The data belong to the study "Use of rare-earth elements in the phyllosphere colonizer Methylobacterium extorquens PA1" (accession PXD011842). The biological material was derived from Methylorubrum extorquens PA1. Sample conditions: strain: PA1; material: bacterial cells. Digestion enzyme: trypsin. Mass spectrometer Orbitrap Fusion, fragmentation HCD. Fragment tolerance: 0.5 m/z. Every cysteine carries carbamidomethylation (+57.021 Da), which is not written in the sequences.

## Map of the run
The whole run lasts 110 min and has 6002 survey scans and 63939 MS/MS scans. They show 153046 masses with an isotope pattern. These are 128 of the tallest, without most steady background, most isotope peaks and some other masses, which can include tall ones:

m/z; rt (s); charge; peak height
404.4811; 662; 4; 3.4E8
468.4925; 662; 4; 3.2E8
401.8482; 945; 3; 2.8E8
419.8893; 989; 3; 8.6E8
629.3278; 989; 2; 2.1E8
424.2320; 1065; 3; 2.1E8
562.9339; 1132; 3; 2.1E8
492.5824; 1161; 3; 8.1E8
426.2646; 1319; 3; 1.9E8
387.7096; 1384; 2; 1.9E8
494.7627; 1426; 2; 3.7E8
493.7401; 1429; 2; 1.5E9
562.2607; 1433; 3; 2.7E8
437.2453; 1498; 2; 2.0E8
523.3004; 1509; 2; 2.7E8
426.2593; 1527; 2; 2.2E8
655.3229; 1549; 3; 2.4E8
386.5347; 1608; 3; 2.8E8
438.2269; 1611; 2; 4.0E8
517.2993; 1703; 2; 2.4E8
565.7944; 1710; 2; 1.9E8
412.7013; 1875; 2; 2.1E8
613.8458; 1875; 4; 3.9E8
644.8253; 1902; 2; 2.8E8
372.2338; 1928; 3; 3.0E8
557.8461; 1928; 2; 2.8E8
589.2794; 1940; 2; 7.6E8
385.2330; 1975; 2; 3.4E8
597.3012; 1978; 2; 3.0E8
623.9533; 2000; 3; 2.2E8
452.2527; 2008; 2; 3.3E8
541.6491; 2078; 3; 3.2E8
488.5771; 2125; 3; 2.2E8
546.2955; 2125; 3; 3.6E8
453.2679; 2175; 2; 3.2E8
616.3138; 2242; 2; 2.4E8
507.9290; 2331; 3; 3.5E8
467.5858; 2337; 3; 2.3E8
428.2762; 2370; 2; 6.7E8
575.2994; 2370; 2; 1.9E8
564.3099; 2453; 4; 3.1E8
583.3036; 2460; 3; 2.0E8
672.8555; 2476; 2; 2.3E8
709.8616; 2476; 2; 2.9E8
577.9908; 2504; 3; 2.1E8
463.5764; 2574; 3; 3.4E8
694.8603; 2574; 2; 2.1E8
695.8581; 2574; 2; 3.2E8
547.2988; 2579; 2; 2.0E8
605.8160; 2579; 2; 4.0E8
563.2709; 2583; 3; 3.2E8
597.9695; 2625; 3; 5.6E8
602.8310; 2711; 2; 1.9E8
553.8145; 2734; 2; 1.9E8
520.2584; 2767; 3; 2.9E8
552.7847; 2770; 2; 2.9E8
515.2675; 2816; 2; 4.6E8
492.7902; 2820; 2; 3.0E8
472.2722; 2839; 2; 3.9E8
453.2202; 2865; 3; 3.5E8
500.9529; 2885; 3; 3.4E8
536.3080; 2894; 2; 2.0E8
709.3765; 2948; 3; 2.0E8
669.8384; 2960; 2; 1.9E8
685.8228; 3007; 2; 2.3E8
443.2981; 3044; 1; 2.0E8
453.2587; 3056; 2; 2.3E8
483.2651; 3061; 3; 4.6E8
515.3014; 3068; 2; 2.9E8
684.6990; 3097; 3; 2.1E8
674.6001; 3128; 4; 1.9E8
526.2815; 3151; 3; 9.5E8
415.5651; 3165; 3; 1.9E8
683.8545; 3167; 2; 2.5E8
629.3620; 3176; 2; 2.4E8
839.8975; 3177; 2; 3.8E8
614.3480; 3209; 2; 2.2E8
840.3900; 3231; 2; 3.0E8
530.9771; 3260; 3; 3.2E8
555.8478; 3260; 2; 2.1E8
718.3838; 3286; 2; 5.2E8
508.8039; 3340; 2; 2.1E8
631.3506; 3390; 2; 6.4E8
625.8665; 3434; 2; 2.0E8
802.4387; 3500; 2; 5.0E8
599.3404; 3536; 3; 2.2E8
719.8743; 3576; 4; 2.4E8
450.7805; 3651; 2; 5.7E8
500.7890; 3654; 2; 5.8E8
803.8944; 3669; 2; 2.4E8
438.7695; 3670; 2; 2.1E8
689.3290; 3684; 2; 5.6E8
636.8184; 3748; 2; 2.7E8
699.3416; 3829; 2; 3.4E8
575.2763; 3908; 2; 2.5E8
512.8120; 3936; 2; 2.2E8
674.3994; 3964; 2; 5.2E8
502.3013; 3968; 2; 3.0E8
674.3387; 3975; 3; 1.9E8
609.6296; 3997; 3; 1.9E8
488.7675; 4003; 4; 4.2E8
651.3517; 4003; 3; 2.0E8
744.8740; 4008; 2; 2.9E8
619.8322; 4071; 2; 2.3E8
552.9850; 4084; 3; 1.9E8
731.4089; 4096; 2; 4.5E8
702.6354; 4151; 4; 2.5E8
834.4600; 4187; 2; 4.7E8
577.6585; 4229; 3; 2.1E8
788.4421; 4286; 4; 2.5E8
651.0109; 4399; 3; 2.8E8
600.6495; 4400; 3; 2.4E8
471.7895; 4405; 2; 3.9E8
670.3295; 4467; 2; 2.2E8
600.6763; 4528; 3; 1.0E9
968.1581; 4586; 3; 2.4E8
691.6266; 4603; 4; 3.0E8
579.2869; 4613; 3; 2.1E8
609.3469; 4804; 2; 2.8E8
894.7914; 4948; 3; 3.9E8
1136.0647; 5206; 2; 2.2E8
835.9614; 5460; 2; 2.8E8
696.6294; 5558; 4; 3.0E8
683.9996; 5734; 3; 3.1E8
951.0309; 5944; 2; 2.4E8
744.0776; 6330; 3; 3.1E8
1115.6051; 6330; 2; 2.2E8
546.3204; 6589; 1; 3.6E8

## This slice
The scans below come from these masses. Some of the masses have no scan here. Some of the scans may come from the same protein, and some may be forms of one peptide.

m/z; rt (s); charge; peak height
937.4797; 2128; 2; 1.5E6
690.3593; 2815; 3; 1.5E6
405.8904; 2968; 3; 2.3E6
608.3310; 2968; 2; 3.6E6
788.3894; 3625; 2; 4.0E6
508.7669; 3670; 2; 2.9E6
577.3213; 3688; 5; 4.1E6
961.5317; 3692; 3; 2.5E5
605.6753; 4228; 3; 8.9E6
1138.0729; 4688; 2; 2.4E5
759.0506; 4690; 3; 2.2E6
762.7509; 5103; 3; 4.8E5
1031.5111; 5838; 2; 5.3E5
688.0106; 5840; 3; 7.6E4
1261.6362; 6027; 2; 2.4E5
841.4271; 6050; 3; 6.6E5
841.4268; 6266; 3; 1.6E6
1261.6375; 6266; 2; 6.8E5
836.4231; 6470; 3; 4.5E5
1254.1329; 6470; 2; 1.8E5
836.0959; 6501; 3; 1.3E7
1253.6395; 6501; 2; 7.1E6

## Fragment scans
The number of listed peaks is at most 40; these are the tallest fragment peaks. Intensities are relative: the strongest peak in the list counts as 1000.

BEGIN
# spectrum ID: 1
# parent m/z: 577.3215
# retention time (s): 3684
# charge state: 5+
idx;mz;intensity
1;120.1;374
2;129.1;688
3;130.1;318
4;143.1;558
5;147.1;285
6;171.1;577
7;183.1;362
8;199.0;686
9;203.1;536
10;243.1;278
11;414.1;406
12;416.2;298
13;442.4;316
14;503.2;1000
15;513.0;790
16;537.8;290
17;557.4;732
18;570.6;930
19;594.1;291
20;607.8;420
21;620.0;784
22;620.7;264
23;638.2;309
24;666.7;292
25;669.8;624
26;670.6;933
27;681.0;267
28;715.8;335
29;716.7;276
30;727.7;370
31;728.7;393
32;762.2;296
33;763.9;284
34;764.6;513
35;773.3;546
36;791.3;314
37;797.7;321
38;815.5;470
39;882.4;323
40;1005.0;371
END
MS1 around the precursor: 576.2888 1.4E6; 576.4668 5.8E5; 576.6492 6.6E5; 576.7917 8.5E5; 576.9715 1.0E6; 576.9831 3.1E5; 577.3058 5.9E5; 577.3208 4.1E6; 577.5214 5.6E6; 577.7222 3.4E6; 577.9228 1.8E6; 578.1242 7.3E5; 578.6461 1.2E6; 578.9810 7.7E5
Hits:
  TPIEAPEHPPGSFANVVDKVKPGVVAVK | very high
Identified fragments: 120.1 [imm. F], 129.1 [y1-H2O+], 147.1 [y1+], 171.1 [a2+], 416.2 [y4+], 513.0 [y10++], 570.6 [y11++], 669.8 [y7+ or y13++], 681.0 [b13++], 762.2 [y15++], 773.3 [b15++], 791.3 [y23+++], 797.7 [y8+], 1005.0 [y20++]

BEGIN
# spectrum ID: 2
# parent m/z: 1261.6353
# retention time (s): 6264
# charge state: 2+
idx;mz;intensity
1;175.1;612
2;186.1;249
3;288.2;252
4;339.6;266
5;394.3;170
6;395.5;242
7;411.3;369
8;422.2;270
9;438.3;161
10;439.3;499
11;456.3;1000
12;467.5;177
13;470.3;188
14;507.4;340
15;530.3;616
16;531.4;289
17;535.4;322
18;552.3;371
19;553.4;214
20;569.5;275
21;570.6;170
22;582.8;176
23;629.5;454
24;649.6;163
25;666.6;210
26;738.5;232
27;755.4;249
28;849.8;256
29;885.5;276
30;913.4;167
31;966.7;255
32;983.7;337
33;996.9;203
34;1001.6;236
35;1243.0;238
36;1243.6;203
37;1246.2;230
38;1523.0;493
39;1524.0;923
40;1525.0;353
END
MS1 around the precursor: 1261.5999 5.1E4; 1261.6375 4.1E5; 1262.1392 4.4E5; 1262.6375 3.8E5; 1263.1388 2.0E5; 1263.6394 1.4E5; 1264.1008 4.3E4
Hits:
  GNANVINAM[Oxidation]VPLANMFGYVNQLR | low
  GNANVINAMVPLANM[Oxidation]FGYVNQLR | very low
Identified fragments (first sequence): 175.1 [y1+], 288.2 [y2+], 438.3 [b5-H2O+], 439.3 [b5-NH3+], 456.3 [b5+], 530.3 [y4+], 531.4 [y4+ isotope], 552.3 [b6-NH3+], 569.5 [b6+], 629.5 [y5+], 666.6 [b7-NH3+], 849.8 [y7+], 983.7 [b10-NH3+], 1523.0 [y13+]

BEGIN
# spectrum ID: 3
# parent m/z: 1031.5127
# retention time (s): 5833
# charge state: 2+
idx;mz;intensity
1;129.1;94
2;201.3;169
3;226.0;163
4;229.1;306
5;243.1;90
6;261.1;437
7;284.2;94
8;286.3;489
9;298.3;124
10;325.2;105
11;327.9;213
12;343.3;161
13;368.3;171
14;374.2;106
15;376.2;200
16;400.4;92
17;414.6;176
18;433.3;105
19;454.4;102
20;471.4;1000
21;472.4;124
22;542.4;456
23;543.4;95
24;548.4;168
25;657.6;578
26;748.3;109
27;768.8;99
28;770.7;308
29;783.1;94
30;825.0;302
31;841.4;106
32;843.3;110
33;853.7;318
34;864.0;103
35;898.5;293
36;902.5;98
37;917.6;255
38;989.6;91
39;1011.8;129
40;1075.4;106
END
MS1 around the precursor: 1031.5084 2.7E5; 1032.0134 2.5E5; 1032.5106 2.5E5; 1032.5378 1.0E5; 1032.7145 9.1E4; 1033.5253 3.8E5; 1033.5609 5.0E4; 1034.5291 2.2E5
Hits:
  DIGAGPYDDFLQIDAPINK | very high
Identified fragments: 129.1 [y1-H2O+], 201.3 [a2+], 229.1 [b2+], 261.1 [y2+], 286.3 [b3+], 374.2 [y3+], 454.4 [y4-NH3+], 471.4 [y4+], 472.4 [y4+ isotope], 542.4 [y5+], 543.4 [y5+ isotope], 657.6 [y6+], 770.7 [y7+], 825.0 [y14++], 853.7 [y15++], 898.5 [y8+], 917.6 [y17++], 1011.8 [y9+]

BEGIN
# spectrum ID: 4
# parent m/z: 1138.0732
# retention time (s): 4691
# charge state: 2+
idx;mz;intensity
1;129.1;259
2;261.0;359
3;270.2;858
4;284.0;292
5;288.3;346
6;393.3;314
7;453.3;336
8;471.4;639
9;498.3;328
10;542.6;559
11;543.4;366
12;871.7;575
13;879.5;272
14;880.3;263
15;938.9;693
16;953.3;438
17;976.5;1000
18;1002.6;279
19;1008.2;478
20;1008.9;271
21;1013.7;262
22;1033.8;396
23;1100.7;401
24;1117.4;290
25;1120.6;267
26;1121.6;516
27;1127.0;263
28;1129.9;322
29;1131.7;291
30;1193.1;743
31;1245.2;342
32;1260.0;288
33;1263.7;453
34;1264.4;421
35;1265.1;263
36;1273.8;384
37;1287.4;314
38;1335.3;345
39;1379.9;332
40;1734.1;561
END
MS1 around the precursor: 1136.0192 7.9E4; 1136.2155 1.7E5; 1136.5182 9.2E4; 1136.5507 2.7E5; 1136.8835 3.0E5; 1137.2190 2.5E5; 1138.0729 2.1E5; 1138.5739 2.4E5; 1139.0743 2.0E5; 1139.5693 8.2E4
Against scan 3, this peptide measures about 213.12 Da heavier. Shared peaks include that scan's y2+, y4+ and y5+.
Hits:
  GRDIGAGPYDDFLQIDAPINK | high
Identified fragments: 129.1 [y1-H2O+], 261.0 [y2+], 453.3 [y4-H2O+], 471.4 [y4+], 542.6 [y5+], 1002.6 [b10+], 1008.2 [b19++], 1117.4 [b11+], 1273.8 [y11+], 1734.1 [b16+]

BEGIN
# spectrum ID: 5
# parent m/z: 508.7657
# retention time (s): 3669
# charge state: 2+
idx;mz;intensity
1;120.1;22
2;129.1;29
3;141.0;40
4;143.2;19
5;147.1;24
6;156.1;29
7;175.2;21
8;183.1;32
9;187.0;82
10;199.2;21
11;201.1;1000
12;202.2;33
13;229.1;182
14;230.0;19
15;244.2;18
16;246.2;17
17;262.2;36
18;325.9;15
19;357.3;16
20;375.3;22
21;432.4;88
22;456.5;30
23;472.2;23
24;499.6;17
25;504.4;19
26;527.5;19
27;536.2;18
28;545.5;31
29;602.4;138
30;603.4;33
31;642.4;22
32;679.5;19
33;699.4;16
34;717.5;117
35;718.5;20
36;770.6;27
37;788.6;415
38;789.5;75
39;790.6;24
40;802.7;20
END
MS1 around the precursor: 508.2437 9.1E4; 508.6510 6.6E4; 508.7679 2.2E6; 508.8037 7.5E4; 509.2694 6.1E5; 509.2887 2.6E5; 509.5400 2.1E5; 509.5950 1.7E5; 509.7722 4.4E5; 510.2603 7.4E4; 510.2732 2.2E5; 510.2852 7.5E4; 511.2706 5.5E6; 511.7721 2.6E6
Hits:
  DIADGLGLDK | very high
Identified fragments: 129.1 [y1-H2O+], 147.1 [y1+], 201.1 [a2+], 229.1 [b2+], 262.2 [y2+], 375.3 [y3+], 432.4 [y4+], 472.2 [b5+], 545.5 [y5+], 602.4 [y6+], 603.4 [y6+ isotope], 642.4 [b7+], 717.5 [y7+], 718.5 [y7+ isotope], 770.6 [y8-H2O+], 788.6 [y8+], 789.5 [y8+ isotope]

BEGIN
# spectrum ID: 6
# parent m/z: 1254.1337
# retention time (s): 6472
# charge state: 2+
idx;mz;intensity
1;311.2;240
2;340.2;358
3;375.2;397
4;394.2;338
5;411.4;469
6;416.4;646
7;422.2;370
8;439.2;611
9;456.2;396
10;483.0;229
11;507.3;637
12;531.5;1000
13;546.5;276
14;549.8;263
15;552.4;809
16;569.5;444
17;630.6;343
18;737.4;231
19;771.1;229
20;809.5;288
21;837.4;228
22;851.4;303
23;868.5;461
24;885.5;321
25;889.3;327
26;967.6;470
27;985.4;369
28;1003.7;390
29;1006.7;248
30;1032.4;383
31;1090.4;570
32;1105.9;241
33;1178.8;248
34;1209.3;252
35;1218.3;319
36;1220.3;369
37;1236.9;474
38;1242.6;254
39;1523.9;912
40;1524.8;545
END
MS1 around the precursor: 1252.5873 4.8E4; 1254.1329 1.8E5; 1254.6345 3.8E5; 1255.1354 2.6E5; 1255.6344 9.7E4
Hits:
  GNANVINAMVPLANMFGYVN[Deamidated]QLR | high
  GNANVINAMVPLANMFGYVNQ[Deamidated]LR | very low
Identified fragments (first sequence): 340.2 [b4-NH3+], 416.4 [y3+], 439.2 [b5-NH3+], 456.2 [b5+], 531.5 [y4+], 552.4 [b6-NH3+], 569.5 [b6+], 630.6 [y5+], 737.4 [b8-NH3+], 868.5 [b9-NH3+], 885.5 [b9+], 967.6 [b10-NH3+], 1242.6 [y10+], 1523.9 [y13+], 1524.8 [y13+ isotope]

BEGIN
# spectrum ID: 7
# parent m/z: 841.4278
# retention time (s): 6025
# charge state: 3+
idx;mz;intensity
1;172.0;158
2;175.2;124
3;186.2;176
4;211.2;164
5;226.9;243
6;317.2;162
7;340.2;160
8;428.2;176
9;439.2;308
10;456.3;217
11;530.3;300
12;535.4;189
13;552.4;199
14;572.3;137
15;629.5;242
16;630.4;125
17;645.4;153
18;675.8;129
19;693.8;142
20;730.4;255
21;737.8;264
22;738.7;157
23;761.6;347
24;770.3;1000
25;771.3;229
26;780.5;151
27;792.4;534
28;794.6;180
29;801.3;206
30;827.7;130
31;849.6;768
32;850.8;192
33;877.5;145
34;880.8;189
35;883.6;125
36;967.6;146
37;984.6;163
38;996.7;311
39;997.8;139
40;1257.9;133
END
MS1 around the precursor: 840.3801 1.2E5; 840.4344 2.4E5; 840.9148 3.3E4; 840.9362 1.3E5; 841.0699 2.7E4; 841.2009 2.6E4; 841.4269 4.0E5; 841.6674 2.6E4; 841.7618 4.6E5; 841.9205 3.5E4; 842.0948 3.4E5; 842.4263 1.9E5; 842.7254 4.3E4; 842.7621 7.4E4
Hits:
  GNANVINAMVPLANM[Oxidation]FGYVNQLR | very high
Identified fragments: 172.0 [b2+], 175.2 [y1+], 340.2 [b4-NH3+], 428.2 [a5+], 439.2 [b5-NH3+], 456.3 [b5+], 530.3 [y4+], 552.4 [b6-NH3+], 572.3 [y9++], 629.5 [y5+], 630.4 [y5+ isotope], 770.3 [y13++], 792.4 [y6+], 849.6 [y7+], 850.8 [y7+ isotope], 967.6 [b10-NH3+], 984.6 [b10+], 996.7 [y8+], 997.8 [y8+ isotope], 1257.9 [y10+]

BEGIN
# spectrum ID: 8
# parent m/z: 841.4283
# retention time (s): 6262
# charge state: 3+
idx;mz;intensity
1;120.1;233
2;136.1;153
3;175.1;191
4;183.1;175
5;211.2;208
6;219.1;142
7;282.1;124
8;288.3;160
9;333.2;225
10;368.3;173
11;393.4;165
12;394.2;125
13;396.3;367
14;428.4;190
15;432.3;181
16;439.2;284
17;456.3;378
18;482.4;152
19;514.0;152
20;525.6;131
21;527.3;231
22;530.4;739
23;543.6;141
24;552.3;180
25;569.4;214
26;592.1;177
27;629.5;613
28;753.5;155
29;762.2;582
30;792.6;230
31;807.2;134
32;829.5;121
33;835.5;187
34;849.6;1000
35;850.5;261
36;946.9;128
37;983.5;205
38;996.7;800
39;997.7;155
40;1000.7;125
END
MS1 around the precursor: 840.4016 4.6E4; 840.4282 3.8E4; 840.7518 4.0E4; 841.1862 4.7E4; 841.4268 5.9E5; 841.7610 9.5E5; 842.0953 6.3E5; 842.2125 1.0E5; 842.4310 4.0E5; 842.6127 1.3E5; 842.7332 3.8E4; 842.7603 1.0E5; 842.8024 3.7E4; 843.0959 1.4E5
Same precursor as scan 7, but 4 min later. A modification may sit on another residue here, which would move the fragments between the two sites. Recurring here: scan 7's b5+, y4+, y5+, y6+, y7+ and y8+.
Hits:
  GNANVINAM[Oxidation]VPLANMFGYVNQLR | high
Identified fragments: 120.1 [imm. F], 136.1 [imm. Y], 288.3 [y2+], 439.2 [b5-NH3+], 456.3 [b5+], 530.4 [y4+], 552.3 [b6-NH3+], 569.4 [b6+], 629.5 [y5+], 762.2 [y13++], 792.6 [y6+], 835.5 [precursor-H2O+++], 849.6 [y7+], 850.5 [y7+ isotope], 996.7 [y8+], 997.7 [y8+ isotope]

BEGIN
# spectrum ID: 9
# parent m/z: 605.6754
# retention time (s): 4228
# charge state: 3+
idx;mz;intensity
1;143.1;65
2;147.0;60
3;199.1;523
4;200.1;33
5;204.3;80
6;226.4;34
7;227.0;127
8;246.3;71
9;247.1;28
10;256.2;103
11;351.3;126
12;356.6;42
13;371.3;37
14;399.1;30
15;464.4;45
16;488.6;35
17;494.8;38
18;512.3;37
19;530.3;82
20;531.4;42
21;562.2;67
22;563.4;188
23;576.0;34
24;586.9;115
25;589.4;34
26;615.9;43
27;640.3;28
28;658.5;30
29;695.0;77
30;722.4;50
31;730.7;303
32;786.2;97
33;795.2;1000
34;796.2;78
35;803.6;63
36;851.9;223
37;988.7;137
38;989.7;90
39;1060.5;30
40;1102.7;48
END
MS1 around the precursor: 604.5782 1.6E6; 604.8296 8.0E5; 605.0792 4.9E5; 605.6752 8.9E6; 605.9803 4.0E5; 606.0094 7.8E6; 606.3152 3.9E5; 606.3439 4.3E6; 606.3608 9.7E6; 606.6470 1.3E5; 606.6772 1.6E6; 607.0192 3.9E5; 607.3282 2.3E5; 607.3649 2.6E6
Hits: no reliable match

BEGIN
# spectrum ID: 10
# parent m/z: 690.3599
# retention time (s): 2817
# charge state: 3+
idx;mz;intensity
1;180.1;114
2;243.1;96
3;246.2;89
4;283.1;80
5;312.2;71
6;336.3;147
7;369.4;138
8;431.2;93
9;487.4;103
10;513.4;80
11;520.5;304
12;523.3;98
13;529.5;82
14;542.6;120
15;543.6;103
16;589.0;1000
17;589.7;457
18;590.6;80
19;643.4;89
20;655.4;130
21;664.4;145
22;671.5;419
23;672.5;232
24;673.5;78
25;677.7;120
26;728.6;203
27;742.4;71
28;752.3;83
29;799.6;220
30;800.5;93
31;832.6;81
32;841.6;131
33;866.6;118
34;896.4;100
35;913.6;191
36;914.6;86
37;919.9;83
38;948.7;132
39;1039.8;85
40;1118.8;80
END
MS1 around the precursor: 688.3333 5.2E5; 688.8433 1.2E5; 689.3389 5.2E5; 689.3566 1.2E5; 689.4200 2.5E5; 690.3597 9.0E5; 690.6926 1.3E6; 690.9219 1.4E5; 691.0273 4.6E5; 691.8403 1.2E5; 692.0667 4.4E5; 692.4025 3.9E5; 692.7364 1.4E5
Hits:
  AGLKSGDVIESVNGAPVNDAR | high
Identified fragments: 246.2 [y2+], 336.3 [y6++], 520.5 [b11-H2O++], 529.5 [b11++], 655.4 [b14-H2O++], 664.4 [b14++], 671.5 [y6+], 672.5 [y6+ isotope], 728.6 [b8+], 742.4 [y7+], 799.6 [y8+], 800.5 [y8+ isotope], 841.6 [b9+], 913.6 [y9+]

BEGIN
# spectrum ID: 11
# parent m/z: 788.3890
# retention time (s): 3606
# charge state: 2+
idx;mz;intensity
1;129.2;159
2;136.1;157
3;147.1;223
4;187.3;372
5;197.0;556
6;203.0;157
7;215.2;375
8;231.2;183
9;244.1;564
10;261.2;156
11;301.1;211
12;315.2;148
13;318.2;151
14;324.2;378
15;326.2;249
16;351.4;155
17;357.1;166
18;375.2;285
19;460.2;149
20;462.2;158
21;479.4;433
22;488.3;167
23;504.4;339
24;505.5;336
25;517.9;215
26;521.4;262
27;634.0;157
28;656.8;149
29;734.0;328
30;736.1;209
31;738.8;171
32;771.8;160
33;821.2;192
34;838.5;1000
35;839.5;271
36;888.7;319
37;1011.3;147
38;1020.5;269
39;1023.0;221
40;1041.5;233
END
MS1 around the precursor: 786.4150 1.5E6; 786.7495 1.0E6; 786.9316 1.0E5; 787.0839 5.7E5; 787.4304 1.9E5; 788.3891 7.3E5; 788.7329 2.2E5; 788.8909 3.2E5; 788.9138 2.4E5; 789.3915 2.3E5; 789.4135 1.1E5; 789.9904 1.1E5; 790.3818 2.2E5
Hits:
  ITESGSYPYVQFGK | high
Identified fragments: 129.2 [y1-H2O+], 136.1 [imm. Y], 147.1 [y1+], 187.3 [a2+], 215.2 [b2+], 326.2 [b3-H2O+], 351.4 [y3+], 460.2 [a5+], 479.4 [y4+], 488.3 [b5+], 838.5 [y7+], 839.5 [y7+ isotope]

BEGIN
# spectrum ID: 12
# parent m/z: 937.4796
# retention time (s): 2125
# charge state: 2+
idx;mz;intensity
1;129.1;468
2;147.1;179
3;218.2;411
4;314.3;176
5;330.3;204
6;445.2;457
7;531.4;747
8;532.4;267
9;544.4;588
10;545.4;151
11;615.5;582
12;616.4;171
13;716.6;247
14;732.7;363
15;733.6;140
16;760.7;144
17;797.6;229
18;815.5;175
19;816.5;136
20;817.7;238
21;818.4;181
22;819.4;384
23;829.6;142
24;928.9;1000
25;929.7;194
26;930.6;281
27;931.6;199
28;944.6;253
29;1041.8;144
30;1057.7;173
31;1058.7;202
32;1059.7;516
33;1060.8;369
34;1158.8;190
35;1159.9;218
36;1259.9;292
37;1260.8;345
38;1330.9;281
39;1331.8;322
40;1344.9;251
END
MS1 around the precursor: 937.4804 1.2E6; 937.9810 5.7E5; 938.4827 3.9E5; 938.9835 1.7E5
Hits:
  GGKSDVATVELGTQPTDAK | very high
Identified fragments: 129.1 [y1-H2O+], 147.1 [y1+], 218.2 [y2+], 330.3 [b4+], 445.2 [b5+], 531.4 [y5+], 532.4 [y5+ isotope], 544.4 [b6+], 545.4 [b6+ isotope], 615.5 [b7+], 616.4 [b7+ isotope], 716.6 [b8+], 760.7 [y7+], 797.6 [b9-H2O+], 815.5 [b9+], 817.7 [y8+], 928.9 [precursor-H2O++], 930.6 [y9+], 931.6 [y9+ isotope], 944.6 [b10+], 1041.8 [y10-H2O+], 1057.7 [b11+], 1059.7 [y10+], 1060.8 [y10+ isotope], 1158.8 [y11+], 1259.9 [y12+], 1330.9 [y13+]

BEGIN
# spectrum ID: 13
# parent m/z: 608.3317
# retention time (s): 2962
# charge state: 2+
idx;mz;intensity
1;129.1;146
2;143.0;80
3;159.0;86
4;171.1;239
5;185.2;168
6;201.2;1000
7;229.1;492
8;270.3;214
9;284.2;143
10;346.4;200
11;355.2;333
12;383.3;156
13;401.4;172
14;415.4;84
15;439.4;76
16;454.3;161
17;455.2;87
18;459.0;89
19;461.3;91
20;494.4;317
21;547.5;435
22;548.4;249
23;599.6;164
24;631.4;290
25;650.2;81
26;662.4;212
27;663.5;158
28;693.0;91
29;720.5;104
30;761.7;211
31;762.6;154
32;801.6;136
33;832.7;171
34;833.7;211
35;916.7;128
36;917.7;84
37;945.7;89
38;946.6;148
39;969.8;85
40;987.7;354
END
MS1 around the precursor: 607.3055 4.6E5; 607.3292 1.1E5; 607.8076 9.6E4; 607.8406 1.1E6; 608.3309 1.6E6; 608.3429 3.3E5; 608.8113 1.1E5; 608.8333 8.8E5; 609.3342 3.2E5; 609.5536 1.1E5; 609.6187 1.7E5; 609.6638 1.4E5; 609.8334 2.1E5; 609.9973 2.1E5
Against scan 5, this peptide measures about 199.13 Da heavier. Shared peaks include scan 5's b2+. Moved by the same mass: that scan's y1+ to 346.4 (y3+ here), y2+ to 461.3 (y4+ here), y4+ to 631.4 (y6+ here), y6+ to 801.6 (y8+ here), y7+ to 916.7 (y9+ here).
Hits:
  DIADGLGLDKAK | very high
Identified fragments: 129.1 [y1-H2O+], 201.2 [a2+], 229.1 [b2+], 346.4 [y3+], 401.4 [y8++], 415.4 [b4+], 454.3 [b5-H2O+], 459.0 [y9++], 461.3 [y4+], 494.4 [y10++], 599.6 [precursor-H2O++], 631.4 [y6+], 801.6 [y8+], 916.7 [y9+], 917.7 [y9+ isotope], 987.7 [y10+]

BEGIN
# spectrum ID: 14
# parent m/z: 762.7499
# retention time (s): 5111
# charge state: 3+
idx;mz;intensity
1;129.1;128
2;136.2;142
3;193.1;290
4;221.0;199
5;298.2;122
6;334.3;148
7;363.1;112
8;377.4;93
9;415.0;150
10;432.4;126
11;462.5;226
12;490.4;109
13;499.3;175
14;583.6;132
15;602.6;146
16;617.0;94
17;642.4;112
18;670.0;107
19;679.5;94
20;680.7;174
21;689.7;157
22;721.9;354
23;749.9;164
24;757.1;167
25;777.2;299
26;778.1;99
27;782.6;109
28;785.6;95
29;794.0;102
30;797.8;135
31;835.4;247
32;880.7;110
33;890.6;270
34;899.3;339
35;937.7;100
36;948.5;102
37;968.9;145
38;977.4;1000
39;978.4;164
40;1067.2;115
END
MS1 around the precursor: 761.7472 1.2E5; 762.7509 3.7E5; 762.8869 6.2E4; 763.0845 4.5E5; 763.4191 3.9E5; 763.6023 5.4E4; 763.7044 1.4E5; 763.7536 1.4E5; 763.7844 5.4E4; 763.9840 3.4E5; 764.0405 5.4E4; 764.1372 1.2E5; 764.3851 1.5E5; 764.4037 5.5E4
Hits:
  GYLGVQVQPVTKDIADGLGLDK | high
Identified fragments: 136.2 [imm. Y], 193.1 [a2+], 221.0 [b2+], 334.3 [b3+], 432.4 [y4+], 490.4 [b5+], 602.6 [y6+], 721.9 [y14++], 749.9 [b14++], 757.1 [precursor-H2O+++], 785.6 [y15++ or b15++], 835.4 [y16++], 899.3 [y17++], 977.4 [y19++]

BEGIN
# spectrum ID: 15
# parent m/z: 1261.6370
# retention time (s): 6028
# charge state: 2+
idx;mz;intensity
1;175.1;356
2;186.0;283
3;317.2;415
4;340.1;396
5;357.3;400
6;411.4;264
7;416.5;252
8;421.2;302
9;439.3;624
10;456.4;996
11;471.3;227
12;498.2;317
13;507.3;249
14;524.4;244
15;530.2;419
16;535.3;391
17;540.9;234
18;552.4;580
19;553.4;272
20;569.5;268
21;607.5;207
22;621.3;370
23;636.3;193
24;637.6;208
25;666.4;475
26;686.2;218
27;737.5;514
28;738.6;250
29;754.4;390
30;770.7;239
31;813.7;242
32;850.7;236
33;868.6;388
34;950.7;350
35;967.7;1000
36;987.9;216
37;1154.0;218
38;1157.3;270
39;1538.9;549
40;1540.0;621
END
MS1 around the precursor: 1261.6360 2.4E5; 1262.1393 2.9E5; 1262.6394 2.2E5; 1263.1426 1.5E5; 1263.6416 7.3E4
Same neutral mass as scan 7, at another charge and at about the same time. Recurring here: scan 7's b5+, y1+ and y4+.
Hits:
  GNANVINAMVPLANM[Oxidation]FGYVNQLR | high
Identified fragments: 175.1 [y1+], 340.1 [b4-NH3+], 357.3 [b4+], 416.5 [y3+], 439.3 [b5-NH3+], 456.4 [b5+], 530.2 [y4+], 552.4 [b6-NH3+], 553.4 [b6-NH3+ isotope], 569.5 [b6+], 666.4 [b7-NH3+], 737.5 [b8-NH3+], 738.6 [b8-NH3+ isotope], 754.4 [b8+], 868.6 [b9-NH3+], 967.7 [b10-NH3+], 1538.9 [y13+], 1540.0 [y13+ isotope]

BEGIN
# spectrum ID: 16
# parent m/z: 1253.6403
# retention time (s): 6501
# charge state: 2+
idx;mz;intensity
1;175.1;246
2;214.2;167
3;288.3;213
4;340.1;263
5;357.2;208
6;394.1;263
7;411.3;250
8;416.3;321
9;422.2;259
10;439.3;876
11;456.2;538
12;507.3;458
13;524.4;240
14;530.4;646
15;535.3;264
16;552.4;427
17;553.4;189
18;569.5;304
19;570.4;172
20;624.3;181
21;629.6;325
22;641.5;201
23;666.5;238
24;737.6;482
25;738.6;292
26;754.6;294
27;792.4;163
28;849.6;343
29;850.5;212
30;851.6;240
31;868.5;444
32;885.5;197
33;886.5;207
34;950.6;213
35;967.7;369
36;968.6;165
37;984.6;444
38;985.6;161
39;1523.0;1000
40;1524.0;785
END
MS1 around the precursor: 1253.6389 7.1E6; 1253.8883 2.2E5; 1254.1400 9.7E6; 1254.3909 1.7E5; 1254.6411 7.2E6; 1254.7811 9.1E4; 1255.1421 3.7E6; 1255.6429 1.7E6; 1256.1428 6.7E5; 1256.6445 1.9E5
Relative to scan 6, this peptide measures about 0.99 Da lighter. Shared peaks include that scan's b5+, b6+, b9+ and y3+.
Hits:
  GNANVINAMVPLANMFGYVNQLR | very high
Identified fragments: 175.1 [y1+], 288.3 [y2+], 340.1 [b4-NH3+], 357.2 [b4+], 416.3 [y3+], 439.3 [b5-NH3+], 456.2 [b5+], 530.4 [y4+], 552.4 [b6-NH3+], 553.4 [b6-NH3+ isotope], 569.5 [b6+], 629.6 [y5+], 666.5 [b7-NH3+], 737.6 [b8-NH3+], 738.6 [b8-NH3+ isotope], 754.6 [b8+], 792.4 [y6+], 849.6 [y7+], 850.5 [y7+ isotope], 868.5 [b9-NH3+], 885.5 [b9+], 967.7 [b10-NH3+], 968.6 [b10-NH3+ isotope], 984.6 [b10+], 985.6 [b10+ isotope], 1523.0 [y13+], 1524.0 [y13+ isotope]

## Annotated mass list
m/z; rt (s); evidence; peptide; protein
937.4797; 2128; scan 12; GGKSDVATVELGTQPTDAK; degP
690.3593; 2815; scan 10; AGLKSGDVIESVNGAPVNDAR; degP
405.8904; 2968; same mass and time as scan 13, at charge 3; DIADGLGLDKAK; degP
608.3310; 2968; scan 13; DIADGLGLDKAK; degP
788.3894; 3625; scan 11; ITESGSYPYVQFGK; degP
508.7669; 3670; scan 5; DIADGLGLDK; degP
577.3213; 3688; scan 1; TPIEAPEHPPGSFANVVDKVKPGVVAVK; degP
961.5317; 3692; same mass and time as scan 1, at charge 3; TPIEAPEHPPGSFANVVDKVKPGVVAVK; degP
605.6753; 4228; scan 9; no label; -
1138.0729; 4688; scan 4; GRDIGAGPYDDFLQIDAPINK; degP
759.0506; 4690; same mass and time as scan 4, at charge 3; GRDIGAGPYDDFLQIDAPINK; degP
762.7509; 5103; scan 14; GYLGVQVQPVTKDIADGLGLDK; degP
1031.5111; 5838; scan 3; DIGAGPYDDFLQIDAPINK; degP
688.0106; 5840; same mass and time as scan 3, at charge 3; DIGAGPYDDFLQIDAPINK; degP
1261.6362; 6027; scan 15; GNANVINAMVPLANM[Oxidation]FGYVNQLR; fusA
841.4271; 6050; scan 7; GNANVINAMVPLANM[Oxidation]FGYVNQLR; fusA
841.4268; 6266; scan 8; GNANVINAM[Oxidation]VPLANMFGYVNQLR; fusA
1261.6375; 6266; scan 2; GNANVINAM[Oxidation]VPLANMFGYVNQLR (site uncertain); fusA
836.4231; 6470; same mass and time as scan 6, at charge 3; GNANVINAMVPLANMFGYVN[Deamidated]QLR (site uncertain); fusA
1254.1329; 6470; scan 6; GNANVINAMVPLANMFGYVN[Deamidated]QLR (site uncertain); fusA
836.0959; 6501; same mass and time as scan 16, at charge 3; GNANVINAMVPLANMFGYVNQLR; fusA
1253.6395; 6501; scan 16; GNANVINAMVPLANMFGYVNQLR; fusA

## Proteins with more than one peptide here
- Scans 1, 3, 4, 5, 10, 11, 12, 13 and 14: 9 peptides of Probable periplasmic serine endoprotease DegP-like (degP, A0A1P8QMN7, Methylorubrum extorquens). These scans cover residues 43-70, 178-191, 222-242, 298-321, 337-357 and 379-397 of its 503 residues.